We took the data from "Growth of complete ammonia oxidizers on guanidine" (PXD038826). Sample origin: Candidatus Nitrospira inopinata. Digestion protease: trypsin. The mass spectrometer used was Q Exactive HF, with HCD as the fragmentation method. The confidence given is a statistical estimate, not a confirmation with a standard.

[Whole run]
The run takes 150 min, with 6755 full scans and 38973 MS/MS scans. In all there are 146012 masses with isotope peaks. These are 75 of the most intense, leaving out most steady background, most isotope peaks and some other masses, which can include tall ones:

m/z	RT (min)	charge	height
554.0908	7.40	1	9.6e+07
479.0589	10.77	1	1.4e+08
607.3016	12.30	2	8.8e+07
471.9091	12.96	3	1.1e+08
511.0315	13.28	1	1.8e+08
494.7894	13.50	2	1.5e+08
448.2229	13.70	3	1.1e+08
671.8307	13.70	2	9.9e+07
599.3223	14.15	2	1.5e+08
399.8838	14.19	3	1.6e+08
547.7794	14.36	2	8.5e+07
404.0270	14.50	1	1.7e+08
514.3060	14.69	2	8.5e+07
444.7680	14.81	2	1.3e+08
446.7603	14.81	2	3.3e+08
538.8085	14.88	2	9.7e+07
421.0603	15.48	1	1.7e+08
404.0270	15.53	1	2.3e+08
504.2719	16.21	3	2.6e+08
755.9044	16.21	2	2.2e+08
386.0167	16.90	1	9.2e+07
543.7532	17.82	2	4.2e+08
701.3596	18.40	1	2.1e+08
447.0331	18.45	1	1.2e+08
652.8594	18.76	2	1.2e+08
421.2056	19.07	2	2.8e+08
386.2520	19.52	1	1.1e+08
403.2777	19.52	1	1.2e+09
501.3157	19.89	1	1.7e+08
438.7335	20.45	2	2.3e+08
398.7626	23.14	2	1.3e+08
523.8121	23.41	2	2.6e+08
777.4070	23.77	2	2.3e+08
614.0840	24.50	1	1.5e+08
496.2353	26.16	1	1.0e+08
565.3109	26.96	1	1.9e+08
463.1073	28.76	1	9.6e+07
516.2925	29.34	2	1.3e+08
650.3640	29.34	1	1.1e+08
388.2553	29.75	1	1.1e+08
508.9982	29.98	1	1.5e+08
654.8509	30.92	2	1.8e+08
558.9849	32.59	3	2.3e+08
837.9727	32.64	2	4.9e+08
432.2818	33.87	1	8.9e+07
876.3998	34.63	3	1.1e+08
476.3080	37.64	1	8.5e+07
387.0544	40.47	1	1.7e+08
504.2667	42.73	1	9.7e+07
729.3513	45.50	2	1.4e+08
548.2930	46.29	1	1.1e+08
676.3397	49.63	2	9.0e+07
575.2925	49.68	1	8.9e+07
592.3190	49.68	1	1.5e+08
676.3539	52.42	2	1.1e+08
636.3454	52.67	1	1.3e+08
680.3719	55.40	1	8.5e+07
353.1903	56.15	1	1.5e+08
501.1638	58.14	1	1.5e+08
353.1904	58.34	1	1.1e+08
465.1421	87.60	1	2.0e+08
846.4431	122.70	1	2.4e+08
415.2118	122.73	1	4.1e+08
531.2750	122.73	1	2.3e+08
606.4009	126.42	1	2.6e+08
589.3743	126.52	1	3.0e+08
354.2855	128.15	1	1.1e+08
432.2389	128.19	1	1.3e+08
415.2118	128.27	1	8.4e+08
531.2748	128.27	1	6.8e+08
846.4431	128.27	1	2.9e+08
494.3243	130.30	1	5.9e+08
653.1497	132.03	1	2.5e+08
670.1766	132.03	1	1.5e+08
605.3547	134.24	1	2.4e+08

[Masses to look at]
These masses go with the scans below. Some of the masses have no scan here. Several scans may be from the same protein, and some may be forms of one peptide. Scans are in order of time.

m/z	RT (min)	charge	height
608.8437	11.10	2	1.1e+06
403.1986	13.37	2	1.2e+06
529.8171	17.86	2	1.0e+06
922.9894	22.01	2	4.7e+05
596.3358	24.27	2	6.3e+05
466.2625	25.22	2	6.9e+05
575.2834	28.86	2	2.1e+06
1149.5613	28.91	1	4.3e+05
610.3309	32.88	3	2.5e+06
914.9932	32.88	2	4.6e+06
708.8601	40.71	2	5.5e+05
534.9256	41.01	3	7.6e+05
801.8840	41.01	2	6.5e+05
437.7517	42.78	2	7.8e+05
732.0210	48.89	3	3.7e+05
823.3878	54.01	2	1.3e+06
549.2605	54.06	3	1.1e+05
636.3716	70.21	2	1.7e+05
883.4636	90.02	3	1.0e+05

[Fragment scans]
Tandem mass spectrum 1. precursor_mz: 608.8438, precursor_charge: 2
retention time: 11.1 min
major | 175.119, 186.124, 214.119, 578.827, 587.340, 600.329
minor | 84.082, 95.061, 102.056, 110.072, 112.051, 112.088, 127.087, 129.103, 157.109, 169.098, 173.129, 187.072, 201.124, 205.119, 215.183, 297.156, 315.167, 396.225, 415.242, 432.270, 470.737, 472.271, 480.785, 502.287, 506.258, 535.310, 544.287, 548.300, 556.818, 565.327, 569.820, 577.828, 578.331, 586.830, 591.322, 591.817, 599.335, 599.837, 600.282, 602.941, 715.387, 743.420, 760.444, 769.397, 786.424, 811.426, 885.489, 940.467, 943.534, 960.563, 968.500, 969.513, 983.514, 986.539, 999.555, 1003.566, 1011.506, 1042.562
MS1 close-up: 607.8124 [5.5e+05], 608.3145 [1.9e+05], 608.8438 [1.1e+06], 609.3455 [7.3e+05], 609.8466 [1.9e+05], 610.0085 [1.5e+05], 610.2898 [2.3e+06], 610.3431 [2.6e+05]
Ion assignments: 102.056 -> imm E | 112.088 -> imm R-NH3 | 157.109 -> y1-H2O | 175.119 -> y1 | 186.124 -> a2 | 214.119 -> b2 | 297.156 -> b3-H2O | 315.167 -> b3 | 396.225 -> b4-H2O | 415.242 -> y3-NH3 | 432.270 -> y3 | 502.287 -> y8++ | 544.287 -> y4-NH3 | 599.837 -> p-H2O++ | 600.329 -> p-NH3++ | 715.387 -> y5-NH3 | 786.424 -> y6-NH3 | 885.489 -> y7-NH3 | 986.539 -> y8-NH3 | 1003.566 -> y8 | 1042.562 -> b9
Putative peptide: NVTVAK[+43.0058]ETRR
Estimated confidence: 40%
Other possibilities: other (confidence 60%)
Source protein: histidine kinase (NITINOP_0183, A0A0S4KLB9, Candidatus Nitrospira), if the peptide is right

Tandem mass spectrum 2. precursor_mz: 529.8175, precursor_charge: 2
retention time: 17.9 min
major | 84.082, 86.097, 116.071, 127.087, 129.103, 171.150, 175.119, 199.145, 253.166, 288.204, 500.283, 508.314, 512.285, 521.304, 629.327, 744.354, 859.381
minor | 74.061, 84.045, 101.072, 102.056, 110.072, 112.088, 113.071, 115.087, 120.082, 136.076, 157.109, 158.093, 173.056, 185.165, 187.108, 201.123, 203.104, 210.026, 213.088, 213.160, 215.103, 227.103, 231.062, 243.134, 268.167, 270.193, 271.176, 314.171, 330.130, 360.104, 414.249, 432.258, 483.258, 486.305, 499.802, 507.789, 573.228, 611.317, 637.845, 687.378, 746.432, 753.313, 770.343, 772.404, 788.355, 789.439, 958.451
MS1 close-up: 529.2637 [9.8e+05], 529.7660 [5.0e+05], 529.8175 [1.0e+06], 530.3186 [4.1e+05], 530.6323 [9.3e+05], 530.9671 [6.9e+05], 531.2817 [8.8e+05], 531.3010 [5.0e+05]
Ion assignments: -
Putative peptide: not identified

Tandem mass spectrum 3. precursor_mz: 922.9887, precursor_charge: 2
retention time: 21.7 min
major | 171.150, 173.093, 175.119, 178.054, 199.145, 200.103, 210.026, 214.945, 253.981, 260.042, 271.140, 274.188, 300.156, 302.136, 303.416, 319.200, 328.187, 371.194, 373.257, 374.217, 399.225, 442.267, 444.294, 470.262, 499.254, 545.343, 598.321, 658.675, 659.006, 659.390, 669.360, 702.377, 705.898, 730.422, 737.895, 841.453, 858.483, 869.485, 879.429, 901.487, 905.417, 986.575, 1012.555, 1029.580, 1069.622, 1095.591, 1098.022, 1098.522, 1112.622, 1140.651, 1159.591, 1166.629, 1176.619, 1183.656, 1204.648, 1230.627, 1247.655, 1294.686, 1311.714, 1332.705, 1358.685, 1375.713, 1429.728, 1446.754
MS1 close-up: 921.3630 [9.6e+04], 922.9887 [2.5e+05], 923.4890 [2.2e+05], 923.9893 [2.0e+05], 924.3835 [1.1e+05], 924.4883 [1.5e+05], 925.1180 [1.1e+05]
Ion assignments: 171.150 -> a2 | 173.093 -> int. TA | 175.119 -> y1 | 199.145 -> b2 | 200.103 -> int. AQ | 271.140 -> int. AAQ | 274.188 -> y2 | 300.156 -> int. VEA | 328.187 -> b3 | 371.194 -> int. VEAA | 373.257 -> y3 | 399.225 -> b4 | 442.267 -> a5 | 444.294 -> y4 | 470.262 -> b5 | 545.343 -> y5 | 598.321 -> b6 | 659.390 -> y6 | 669.360 -> b7 | 730.422 -> y7 | 841.453 -> y8-NH3 | 858.483 -> y8 | 1012.555 -> y9-NH3 | 1029.580 -> y9 | 1098.522 -> b10-NH3 | 1112.622 -> y10-CH4SO | 1159.591 -> y10-NH3 | 1176.619 -> y10 | 1183.656 -> y11-CH4SO | 1230.627 -> y11-NH3 | 1247.655 -> y11 | 1311.714 -> y12-CH4SO | 1358.685 -> y12-NH3 | 1375.713 -> y12 | 1429.728 -> y13-NH3 | 1446.754 -> y13
Putative peptide: VVEAAQAM[+15.9949]K[+43.0058]QANTAVVR
Estimated confidence: 90%
Source protein: Uncharacterized protein (NITINOP_1484, A0A0S4KVQ9, Candidatus Nitrospira)

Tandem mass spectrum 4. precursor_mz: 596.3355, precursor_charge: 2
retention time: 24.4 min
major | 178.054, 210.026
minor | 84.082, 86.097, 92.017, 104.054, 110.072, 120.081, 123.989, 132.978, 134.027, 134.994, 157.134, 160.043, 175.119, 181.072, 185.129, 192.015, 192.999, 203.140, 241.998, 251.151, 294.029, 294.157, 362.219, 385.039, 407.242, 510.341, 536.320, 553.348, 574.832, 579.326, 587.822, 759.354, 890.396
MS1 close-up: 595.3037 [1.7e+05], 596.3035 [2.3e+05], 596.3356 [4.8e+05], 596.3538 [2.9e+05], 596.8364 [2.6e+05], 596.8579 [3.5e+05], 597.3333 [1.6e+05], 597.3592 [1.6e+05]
Ion assignments: -
Putative peptide: no reliable match

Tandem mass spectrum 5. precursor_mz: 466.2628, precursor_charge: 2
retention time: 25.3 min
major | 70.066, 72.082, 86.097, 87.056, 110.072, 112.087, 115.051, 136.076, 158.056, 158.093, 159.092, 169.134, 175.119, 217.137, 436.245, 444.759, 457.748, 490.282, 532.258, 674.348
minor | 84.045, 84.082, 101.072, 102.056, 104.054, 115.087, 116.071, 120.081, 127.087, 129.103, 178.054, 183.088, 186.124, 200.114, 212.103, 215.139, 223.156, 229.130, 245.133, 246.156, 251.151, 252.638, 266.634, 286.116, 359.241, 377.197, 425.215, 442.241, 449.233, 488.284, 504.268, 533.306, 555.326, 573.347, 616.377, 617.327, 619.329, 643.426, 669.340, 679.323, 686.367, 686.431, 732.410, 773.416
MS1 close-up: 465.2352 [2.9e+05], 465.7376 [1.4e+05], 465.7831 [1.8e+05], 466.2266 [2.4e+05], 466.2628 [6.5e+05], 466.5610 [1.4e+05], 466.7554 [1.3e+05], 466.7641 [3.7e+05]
Ion assignments: 84.045 -> imm E-H2O | 86.097 -> imm L/I | 102.056 -> imm E | 104.054 -> imm M | 112.087 -> imm R-NH3 | 158.093 -> y1-NH3 | 175.119 -> y1 | 200.114 -> b1 | 229.130 -> y2-NH3 | 246.156 -> y2 | 377.197 -> y3 | 425.215 -> b3-NH3 | 442.241 -> b3 | 457.748 -> p-NH3++ | 490.282 -> y4 | 555.326 -> b4 | 619.329 -> y5 | 669.340 -> b5-NH3 | 686.367 -> b5 | 732.410 -> y6
Putative peptide: [+43.0058]-RIEIMAR
Estimated confidence: 85%
Other possibilities: other (confidence 15%)
Source protein: histidine kinase (NITINOP_0183, A0A0S4KLB9, Candidatus Nitrospira)

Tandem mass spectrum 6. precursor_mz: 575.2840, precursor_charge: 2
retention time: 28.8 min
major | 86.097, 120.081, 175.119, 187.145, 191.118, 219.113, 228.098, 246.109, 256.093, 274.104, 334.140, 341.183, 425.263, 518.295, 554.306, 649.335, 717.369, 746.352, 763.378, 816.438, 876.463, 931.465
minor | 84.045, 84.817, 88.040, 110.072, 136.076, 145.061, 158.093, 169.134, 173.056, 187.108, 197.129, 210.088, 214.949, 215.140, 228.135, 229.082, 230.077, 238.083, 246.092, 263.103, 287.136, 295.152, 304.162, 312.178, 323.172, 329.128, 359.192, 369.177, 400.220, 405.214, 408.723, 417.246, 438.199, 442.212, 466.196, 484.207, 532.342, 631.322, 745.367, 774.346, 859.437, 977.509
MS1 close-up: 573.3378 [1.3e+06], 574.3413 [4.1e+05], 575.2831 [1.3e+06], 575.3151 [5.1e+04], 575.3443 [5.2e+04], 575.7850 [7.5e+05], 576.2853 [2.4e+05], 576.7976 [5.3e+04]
Ion assignments: 84.045 -> imm E-H2O | 86.097 -> imm L/I | 88.040 -> a1 | 145.061 -> a2 | 158.093 -> y1-NH3 | 173.056 -> b2 | 175.119 -> y1 | 187.145 -> int. TI-CO | 197.129 -> int. TI-H2O | 215.140 -> int. TI | 228.135 -> int. IN | 246.092 -> int. NM | 246.109 -> a3 | 256.093 -> b3-H2O | 274.104 -> b3 | 287.136 -> y2-NH3 | 304.162 -> y2 | 369.177 -> b4-H2O | 400.220 -> y3-NH3 | 417.246 -> y3 | 484.207 -> b5-NH3 | 518.295 -> y4 | 631.322 -> y5-H2O | 649.335 -> y5 | 745.367 -> y6-H2O | 746.352 -> y6-NH3 | 763.378 -> y6 | 859.437 -> y7-NH3 | 876.463 -> y7 | 977.509 -> y8
Putative peptide: DGTINMTIER
Estimated confidence: 99%
Source protein: Uncharacterized protein (NITINOP_1484, A0A0S4KVQ9, Candidatus Nitrospira)

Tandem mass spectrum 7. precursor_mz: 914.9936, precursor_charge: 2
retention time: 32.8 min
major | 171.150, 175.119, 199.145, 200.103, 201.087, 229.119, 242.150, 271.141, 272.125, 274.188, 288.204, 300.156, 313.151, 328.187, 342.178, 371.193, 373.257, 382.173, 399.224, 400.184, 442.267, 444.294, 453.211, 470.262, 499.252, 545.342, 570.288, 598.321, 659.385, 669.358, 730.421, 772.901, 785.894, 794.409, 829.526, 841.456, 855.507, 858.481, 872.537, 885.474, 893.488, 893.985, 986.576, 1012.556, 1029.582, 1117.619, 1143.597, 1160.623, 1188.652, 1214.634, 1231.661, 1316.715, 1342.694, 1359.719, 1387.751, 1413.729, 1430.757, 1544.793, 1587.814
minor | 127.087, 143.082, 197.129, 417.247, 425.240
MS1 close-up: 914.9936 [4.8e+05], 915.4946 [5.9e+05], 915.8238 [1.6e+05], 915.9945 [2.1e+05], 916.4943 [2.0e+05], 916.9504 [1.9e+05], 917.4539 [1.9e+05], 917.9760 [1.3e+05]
Against scan 3, the neutral mass is about 15.99 Da lighter. Shared peaks include scan 3's y2, y3, y4, y5, y6, y7, y8 and y9. Shifted by that mass: scan 3's y10 to 1160.623, y11 to 1231.661, y12 to 1359.719, y13 to 1430.757.
Ion assignments: 143.082 -> int. AA | 171.150 -> a2 | 175.119 -> y1 | 199.145 -> b2 | 200.103 -> int. AQ | 201.087 -> int. EA | 229.119 -> int. VE | 271.141 -> int. AAQ | 272.125 -> int. EAA | 274.188 -> y2 | 300.156 -> int. VEA | 328.187 -> b3 | 342.178 -> int. AAQA | 371.193 -> int. VEAA | 373.257 -> y3 | 399.224 -> b4 | 400.184 -> int. EAAQ | 442.267 -> a5 | 444.294 -> y4 | 470.262 -> b5 | 545.342 -> y5 | 598.321 -> b6 | 659.385 -> y6 | 669.358 -> b7 | 730.421 -> y7 | 841.456 -> y8-NH3 | 858.481 -> y8 | 1012.556 -> y9-NH3 | 1029.582 -> y9 | 1143.597 -> y10-NH3 | 1160.623 -> y10 | 1214.634 -> y11-NH3 | 1231.661 -> y11 | 1342.694 -> y12-NH3 | 1359.719 -> y12 | 1413.729 -> y13-NH3 | 1430.757 -> y13
Putative peptide: VVEAAQAMK[+43.0058]QANTAVVR
Estimated confidence: 90%
Source protein: Uncharacterized protein (NITINOP_1484, A0A0S4KVQ9, Candidatus Nitrospira)

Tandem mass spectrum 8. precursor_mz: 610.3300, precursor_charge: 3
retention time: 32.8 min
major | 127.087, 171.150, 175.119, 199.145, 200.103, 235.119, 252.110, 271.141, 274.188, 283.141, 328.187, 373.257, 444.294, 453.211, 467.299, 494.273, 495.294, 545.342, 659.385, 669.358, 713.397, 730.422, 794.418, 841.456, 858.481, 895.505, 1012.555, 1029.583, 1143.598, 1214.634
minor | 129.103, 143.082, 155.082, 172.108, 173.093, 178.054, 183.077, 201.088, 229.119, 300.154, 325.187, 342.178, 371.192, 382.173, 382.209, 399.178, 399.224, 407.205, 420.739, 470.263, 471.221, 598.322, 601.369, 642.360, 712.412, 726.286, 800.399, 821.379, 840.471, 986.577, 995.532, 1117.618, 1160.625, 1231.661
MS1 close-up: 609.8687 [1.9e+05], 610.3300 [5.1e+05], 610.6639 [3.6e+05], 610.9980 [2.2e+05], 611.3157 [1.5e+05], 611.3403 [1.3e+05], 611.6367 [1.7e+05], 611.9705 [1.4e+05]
Ion assignments: -
Putative peptide: unknown

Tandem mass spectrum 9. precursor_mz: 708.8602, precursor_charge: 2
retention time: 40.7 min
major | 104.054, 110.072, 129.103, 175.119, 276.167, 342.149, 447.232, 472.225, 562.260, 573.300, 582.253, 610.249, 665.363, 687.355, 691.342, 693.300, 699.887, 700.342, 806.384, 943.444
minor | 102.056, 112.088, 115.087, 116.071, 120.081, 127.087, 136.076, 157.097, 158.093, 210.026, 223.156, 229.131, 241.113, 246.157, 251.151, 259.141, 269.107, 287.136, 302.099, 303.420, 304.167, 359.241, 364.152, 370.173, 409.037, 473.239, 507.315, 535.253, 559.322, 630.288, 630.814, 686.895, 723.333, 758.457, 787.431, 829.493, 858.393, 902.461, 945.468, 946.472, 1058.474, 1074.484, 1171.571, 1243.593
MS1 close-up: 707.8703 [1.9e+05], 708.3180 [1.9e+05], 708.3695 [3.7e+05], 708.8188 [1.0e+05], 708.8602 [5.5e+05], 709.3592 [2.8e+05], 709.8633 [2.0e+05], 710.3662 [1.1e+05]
Ion assignments: 102.056 -> imm E | 112.088 -> imm R-NH3 | 129.103 -> a1 | 157.097 -> b1 | 158.093 -> y1-NH3 | 175.119 -> y1 | 229.131 -> y2-NH3 | 246.157 -> y2 | 359.241 -> y3 | 559.322 -> y5 | 573.300 -> y10++ | 630.288 -> b5 | 630.814 -> y11++ | 700.342 -> p-NH3++ | 787.431 -> y7 | 858.393 -> b7 | 902.461 -> y8 | 1058.474 -> b9 | 1171.571 -> b10 | 1243.593 -> y11-NH3
Putative peptide: [+43.0058]-LDSRDVEAELAR
Estimated confidence: 90%
Source protein: Putative RND-type efflux transporter, membrane-fusion protein (NITINOP_0715, A0A0S4KR91, Candidatus Nitrospira)

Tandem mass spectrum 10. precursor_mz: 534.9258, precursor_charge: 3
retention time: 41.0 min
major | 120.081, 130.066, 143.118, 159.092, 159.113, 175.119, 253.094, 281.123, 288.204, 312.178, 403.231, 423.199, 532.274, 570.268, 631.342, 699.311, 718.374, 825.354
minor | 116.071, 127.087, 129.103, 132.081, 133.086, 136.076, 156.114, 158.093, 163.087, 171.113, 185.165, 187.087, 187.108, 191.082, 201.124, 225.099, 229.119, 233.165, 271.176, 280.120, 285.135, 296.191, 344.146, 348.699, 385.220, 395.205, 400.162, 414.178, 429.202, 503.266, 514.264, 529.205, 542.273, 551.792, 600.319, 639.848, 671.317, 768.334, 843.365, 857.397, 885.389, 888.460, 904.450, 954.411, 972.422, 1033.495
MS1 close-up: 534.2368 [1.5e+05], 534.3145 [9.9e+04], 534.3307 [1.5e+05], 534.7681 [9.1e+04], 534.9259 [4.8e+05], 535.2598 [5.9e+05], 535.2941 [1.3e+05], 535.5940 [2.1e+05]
Ion assignments: 120.081 -> imm F | 143.118 -> a2 | 158.093 -> y1-NH3 | 159.092 -> imm W | 159.113 -> int. SV-CO | 171.113 -> b2 | 175.119 -> y1 | 187.108 -> int. SV | 201.124 -> int. VE-CO | 225.099 -> int. DH-CO | 229.119 -> int. VE | 253.094 -> int. DH | 271.176 -> y2-NH3 | 285.135 -> int. HF | 288.204 -> y2 | 344.146 -> int. VED | 385.220 -> y3-H2O | 395.205 -> a4 | 400.162 -> int. DHF | 403.231 -> y3 | 414.178 -> int. HFE | 423.199 -> b4 | 514.264 -> y4-H2O | 529.205 -> int. DHFE | 532.274 -> y4 | 542.273 -> a5 | 570.268 -> b5 | 631.342 -> y5 | 671.317 -> a6 | 699.311 -> b6 | 718.374 -> y6 | 857.397 -> a7 | 885.389 -> b7 | 904.450 -> y7 | 954.411 -> b8-H2O | 972.422 -> b8 | 1033.495 -> y8
Putative peptide: AVDHFEWSVEDIR
Estimated confidence: 99%
Source protein: Uncharacterized protein (NITINOP_1484, A0A0S4KVQ9, Candidatus Nitrospira)

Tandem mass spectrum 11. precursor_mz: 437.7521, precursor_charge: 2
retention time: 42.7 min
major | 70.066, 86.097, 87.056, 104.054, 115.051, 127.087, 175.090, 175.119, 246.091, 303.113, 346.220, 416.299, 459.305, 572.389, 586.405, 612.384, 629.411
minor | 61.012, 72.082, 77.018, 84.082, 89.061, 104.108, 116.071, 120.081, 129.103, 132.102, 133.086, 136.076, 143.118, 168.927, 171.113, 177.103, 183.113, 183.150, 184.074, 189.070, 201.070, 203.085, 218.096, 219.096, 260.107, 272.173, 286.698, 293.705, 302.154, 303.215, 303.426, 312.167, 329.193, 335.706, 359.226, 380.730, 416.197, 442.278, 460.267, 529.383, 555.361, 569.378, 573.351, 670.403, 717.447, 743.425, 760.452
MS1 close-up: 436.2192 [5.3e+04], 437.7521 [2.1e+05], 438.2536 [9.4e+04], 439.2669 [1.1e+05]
Ion assignments: -
Putative peptide: unidentified

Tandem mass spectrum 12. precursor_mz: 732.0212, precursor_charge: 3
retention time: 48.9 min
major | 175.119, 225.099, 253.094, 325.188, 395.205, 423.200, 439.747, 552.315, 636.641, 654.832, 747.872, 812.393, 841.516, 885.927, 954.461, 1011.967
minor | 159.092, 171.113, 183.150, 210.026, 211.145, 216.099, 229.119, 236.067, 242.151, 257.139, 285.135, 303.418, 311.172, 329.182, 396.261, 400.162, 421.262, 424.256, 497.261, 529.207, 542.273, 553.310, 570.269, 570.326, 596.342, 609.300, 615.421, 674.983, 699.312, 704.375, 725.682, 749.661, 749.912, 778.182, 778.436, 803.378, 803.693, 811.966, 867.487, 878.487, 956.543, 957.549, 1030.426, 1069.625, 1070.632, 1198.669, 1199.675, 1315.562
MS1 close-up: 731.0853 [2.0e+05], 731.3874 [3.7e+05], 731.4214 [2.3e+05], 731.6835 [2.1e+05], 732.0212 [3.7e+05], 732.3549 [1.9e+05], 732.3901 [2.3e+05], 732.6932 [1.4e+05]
Ion assignments: 159.092 -> imm W | 171.113 -> b2 | 175.119 -> y1 | 225.099 -> int. DH-CO | 229.119 -> int. VE | 253.094 -> int. DH | 257.139 -> int. HF-CO | 285.135 -> int. HF | 395.205 -> a4 | 400.162 -> int. DHF | 423.200 -> b4 | 439.747 -> y7++ | 497.261 -> y8++ | 529.207 -> int. DHFE | 542.273 -> a5 | 570.269 -> b5 | 609.300 -> y5 | 636.641 -> y15+++ | 654.832 -> y11++ | 674.983 -> y16+++ | 699.312 -> b6 | 725.682 -> p-H2O+++ | 747.872 -> y12++ | 812.393 -> y13++ | 878.487 -> y7 | 885.927 -> y14++ | 954.461 -> y15++ | 1011.967 -> y16++ | 1315.562 -> b11
Putative peptide: AVDHFEWSVEDIRSFAER as its M+1 isotope
Estimated confidence: 99%
Source protein: Uncharacterized protein (NITINOP_1484, A0A0S4KVQ9, Candidatus Nitrospira)

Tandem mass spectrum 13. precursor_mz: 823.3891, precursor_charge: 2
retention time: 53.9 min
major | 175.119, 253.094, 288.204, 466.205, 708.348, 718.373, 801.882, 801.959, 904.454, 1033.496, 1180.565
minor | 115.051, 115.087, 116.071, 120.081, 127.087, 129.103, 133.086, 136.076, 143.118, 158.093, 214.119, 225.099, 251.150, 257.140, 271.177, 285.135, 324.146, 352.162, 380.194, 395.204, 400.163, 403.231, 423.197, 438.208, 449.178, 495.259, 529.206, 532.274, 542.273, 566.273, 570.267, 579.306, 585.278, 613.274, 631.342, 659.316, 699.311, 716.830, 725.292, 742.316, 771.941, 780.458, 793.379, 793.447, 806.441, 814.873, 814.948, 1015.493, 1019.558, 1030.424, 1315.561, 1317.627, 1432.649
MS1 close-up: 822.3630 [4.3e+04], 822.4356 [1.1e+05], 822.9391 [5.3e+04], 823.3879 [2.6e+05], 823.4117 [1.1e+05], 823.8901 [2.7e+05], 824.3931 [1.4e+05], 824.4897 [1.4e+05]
Compared with scan 10, this peptide measures about 43.01 Da heavier. Recurring here: scan 10's y1, y2, y3, y4, y5, y6, y7 and y8. Shifted by that mass: that scan's b2 to 214.119, b4 to 466.205, b5 to 613.274, b6 to 742.316.
Ion assignments: 115.051 -> b1 | 120.081 -> imm F | 158.093 -> y1-NH3 | 175.119 -> y1 | 214.119 -> b2 | 225.099 -> int. DH-CO | 253.094 -> int. DH | 257.140 -> int. HF-CO | 271.177 -> y2-NH3 | 285.135 -> int. HF | 288.204 -> y2 | 352.162 -> int. VDH | 400.163 -> int. DHF | 403.231 -> y3 | 438.208 -> a4 | 466.205 -> b4 | 529.206 -> int. DHFE | 532.274 -> y4 | 585.278 -> a5 | 613.274 -> b5 | 631.342 -> y5 | 659.316 -> y10++ | 716.830 -> y11++ | 718.373 -> y6 | 742.316 -> b6 | 814.873 -> p-NH3++ | 904.454 -> y7 | 1015.493 -> y8-H2O | 1033.496 -> y8 | 1180.565 -> y9 | 1317.627 -> y10 | 1432.649 -> y11
Putative peptide: [+43.0058]-AVDHFEWSVEDIR
Estimated confidence: 90%
Source protein: Uncharacterized protein (NITINOP_1484, A0A0S4KVQ9, Candidatus Nitrospira)

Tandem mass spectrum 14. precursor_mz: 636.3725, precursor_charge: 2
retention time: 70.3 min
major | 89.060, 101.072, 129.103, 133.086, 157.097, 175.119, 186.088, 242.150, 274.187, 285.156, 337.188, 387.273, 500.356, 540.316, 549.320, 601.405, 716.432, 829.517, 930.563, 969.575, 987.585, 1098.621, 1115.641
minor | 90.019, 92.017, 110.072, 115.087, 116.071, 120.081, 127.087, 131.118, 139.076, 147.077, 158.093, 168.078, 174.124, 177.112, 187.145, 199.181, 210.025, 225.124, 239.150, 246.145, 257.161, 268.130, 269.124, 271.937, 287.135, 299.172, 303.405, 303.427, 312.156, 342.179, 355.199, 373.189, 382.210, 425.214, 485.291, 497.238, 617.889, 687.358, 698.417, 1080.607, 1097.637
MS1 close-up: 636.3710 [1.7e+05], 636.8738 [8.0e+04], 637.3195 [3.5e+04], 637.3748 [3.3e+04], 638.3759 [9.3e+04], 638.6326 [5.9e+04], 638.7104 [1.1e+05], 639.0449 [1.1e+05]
Ion assignments: 101.072 -> imm Q | 129.103 -> a1 | 157.097 -> b1 | 158.093 -> y1-NH3 | 175.119 -> y1 | 186.088 -> int. QG | 257.161 -> a2 | 268.130 -> b2-NH3 | 269.124 -> int. QGT-H2O | 274.187 -> y2 | 285.156 -> b2 | 287.135 -> int. QGT | 342.179 -> b3 | 387.273 -> y3 | 425.214 -> b4-H2O | 485.291 -> y9-H2O++ | 500.356 -> y4 | 549.320 -> y10-H2O++ | 601.405 -> y5 | 698.417 -> y6-H2O | 716.432 -> y6 | 829.517 -> y7 | 930.563 -> y8 | 969.575 -> y9-H2O | 987.585 -> y9 | 1098.621 -> y10-NH3 | 1115.641 -> y10
Putative peptide: [+43.0058]-IQGTIDTLLVR
Estimated confidence: 85%
Other possibilities: other (confidence 15%)
Source protein: Putative RND-type efflux transporter, membrane-fusion protein (NITINOP_0715, A0A0S4KR91, Candidatus Nitrospira)

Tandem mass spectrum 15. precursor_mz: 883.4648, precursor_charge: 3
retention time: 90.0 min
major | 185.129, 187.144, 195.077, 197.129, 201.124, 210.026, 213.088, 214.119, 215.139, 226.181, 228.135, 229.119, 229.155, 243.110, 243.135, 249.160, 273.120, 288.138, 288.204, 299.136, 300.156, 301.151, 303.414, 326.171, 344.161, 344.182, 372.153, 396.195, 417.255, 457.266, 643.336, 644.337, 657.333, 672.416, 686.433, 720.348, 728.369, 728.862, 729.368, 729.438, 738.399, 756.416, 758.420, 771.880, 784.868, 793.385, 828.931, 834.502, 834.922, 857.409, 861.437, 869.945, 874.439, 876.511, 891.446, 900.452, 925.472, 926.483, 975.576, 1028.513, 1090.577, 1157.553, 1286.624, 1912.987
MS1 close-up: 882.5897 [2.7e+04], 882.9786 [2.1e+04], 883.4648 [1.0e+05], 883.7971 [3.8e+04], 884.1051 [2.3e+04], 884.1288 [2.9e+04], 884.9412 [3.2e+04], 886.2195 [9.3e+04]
Ion assignments: -
Putative peptide: unknown

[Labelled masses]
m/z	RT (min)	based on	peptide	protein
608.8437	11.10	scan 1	NVTVAK[+43.0058]ETRR (only a guess)	histidine kinase (A0A0S4KLB9), if the peptide is right
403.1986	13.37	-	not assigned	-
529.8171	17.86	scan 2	not assigned	-
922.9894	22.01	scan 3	VVEAAQAM[+15.9949]K[+43.0058]QANTAVVR	Uncharacterized protein (A0A0S4KVQ9)
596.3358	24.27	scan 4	not assigned	-
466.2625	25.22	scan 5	[+43.0058]-RIEIMAR	histidine kinase (A0A0S4KLB9)
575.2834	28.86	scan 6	DGTINMTIER	Uncharacterized protein (A0A0S4KVQ9)
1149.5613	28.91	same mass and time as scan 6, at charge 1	DGTINMTIER	Uncharacterized protein (A0A0S4KVQ9)
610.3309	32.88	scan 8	not assigned	-
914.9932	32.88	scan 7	VVEAAQAMK[+43.0058]QANTAVVR	Uncharacterized protein (A0A0S4KVQ9)
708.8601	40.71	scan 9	[+43.0058]-LDSRDVEAELAR	Putative RND-type efflux transporter, membrane-fusion protein (A0A0S4KR91)
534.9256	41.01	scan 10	AVDHFEWSVEDIR	Uncharacterized protein (A0A0S4KVQ9)
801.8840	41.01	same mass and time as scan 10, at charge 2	AVDHFEWSVEDIR	Uncharacterized protein (A0A0S4KVQ9)
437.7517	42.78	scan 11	not assigned	-
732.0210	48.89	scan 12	AVDHFEWSVEDIRSFAER as its M+1 isotope	Uncharacterized protein (A0A0S4KVQ9)
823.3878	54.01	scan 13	[+43.0058]-AVDHFEWSVEDIR	Uncharacterized protein (A0A0S4KVQ9)
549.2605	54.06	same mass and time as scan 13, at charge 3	[+43.0058]-AVDHFEWSVEDIR	Uncharacterized protein (A0A0S4KVQ9)
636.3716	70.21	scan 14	[+43.0058]-IQGTIDTLLVR	Putative RND-type efflux transporter, membrane-fusion protein (A0A0S4KR91)
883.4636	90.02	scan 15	not assigned	-

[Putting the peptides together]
- Scans 3, 6, 7, 10, 12 and 13: 4 peptides of Uncharacterized protein (NITINOP_1484, A0A0S4KVQ9, Candidatus Nitrospira). These scans cover residues 91-100 and 286-320 of its 334 residues.
- Scans 9 and 14: 2 peptides of Putative RND-type efflux transporter, membrane-fusion protein (NITINOP_0715, A0A0S4KR91, Candidatus Nitrospira). These scans cover residues 70-80 and 94-105 of its 350 residues.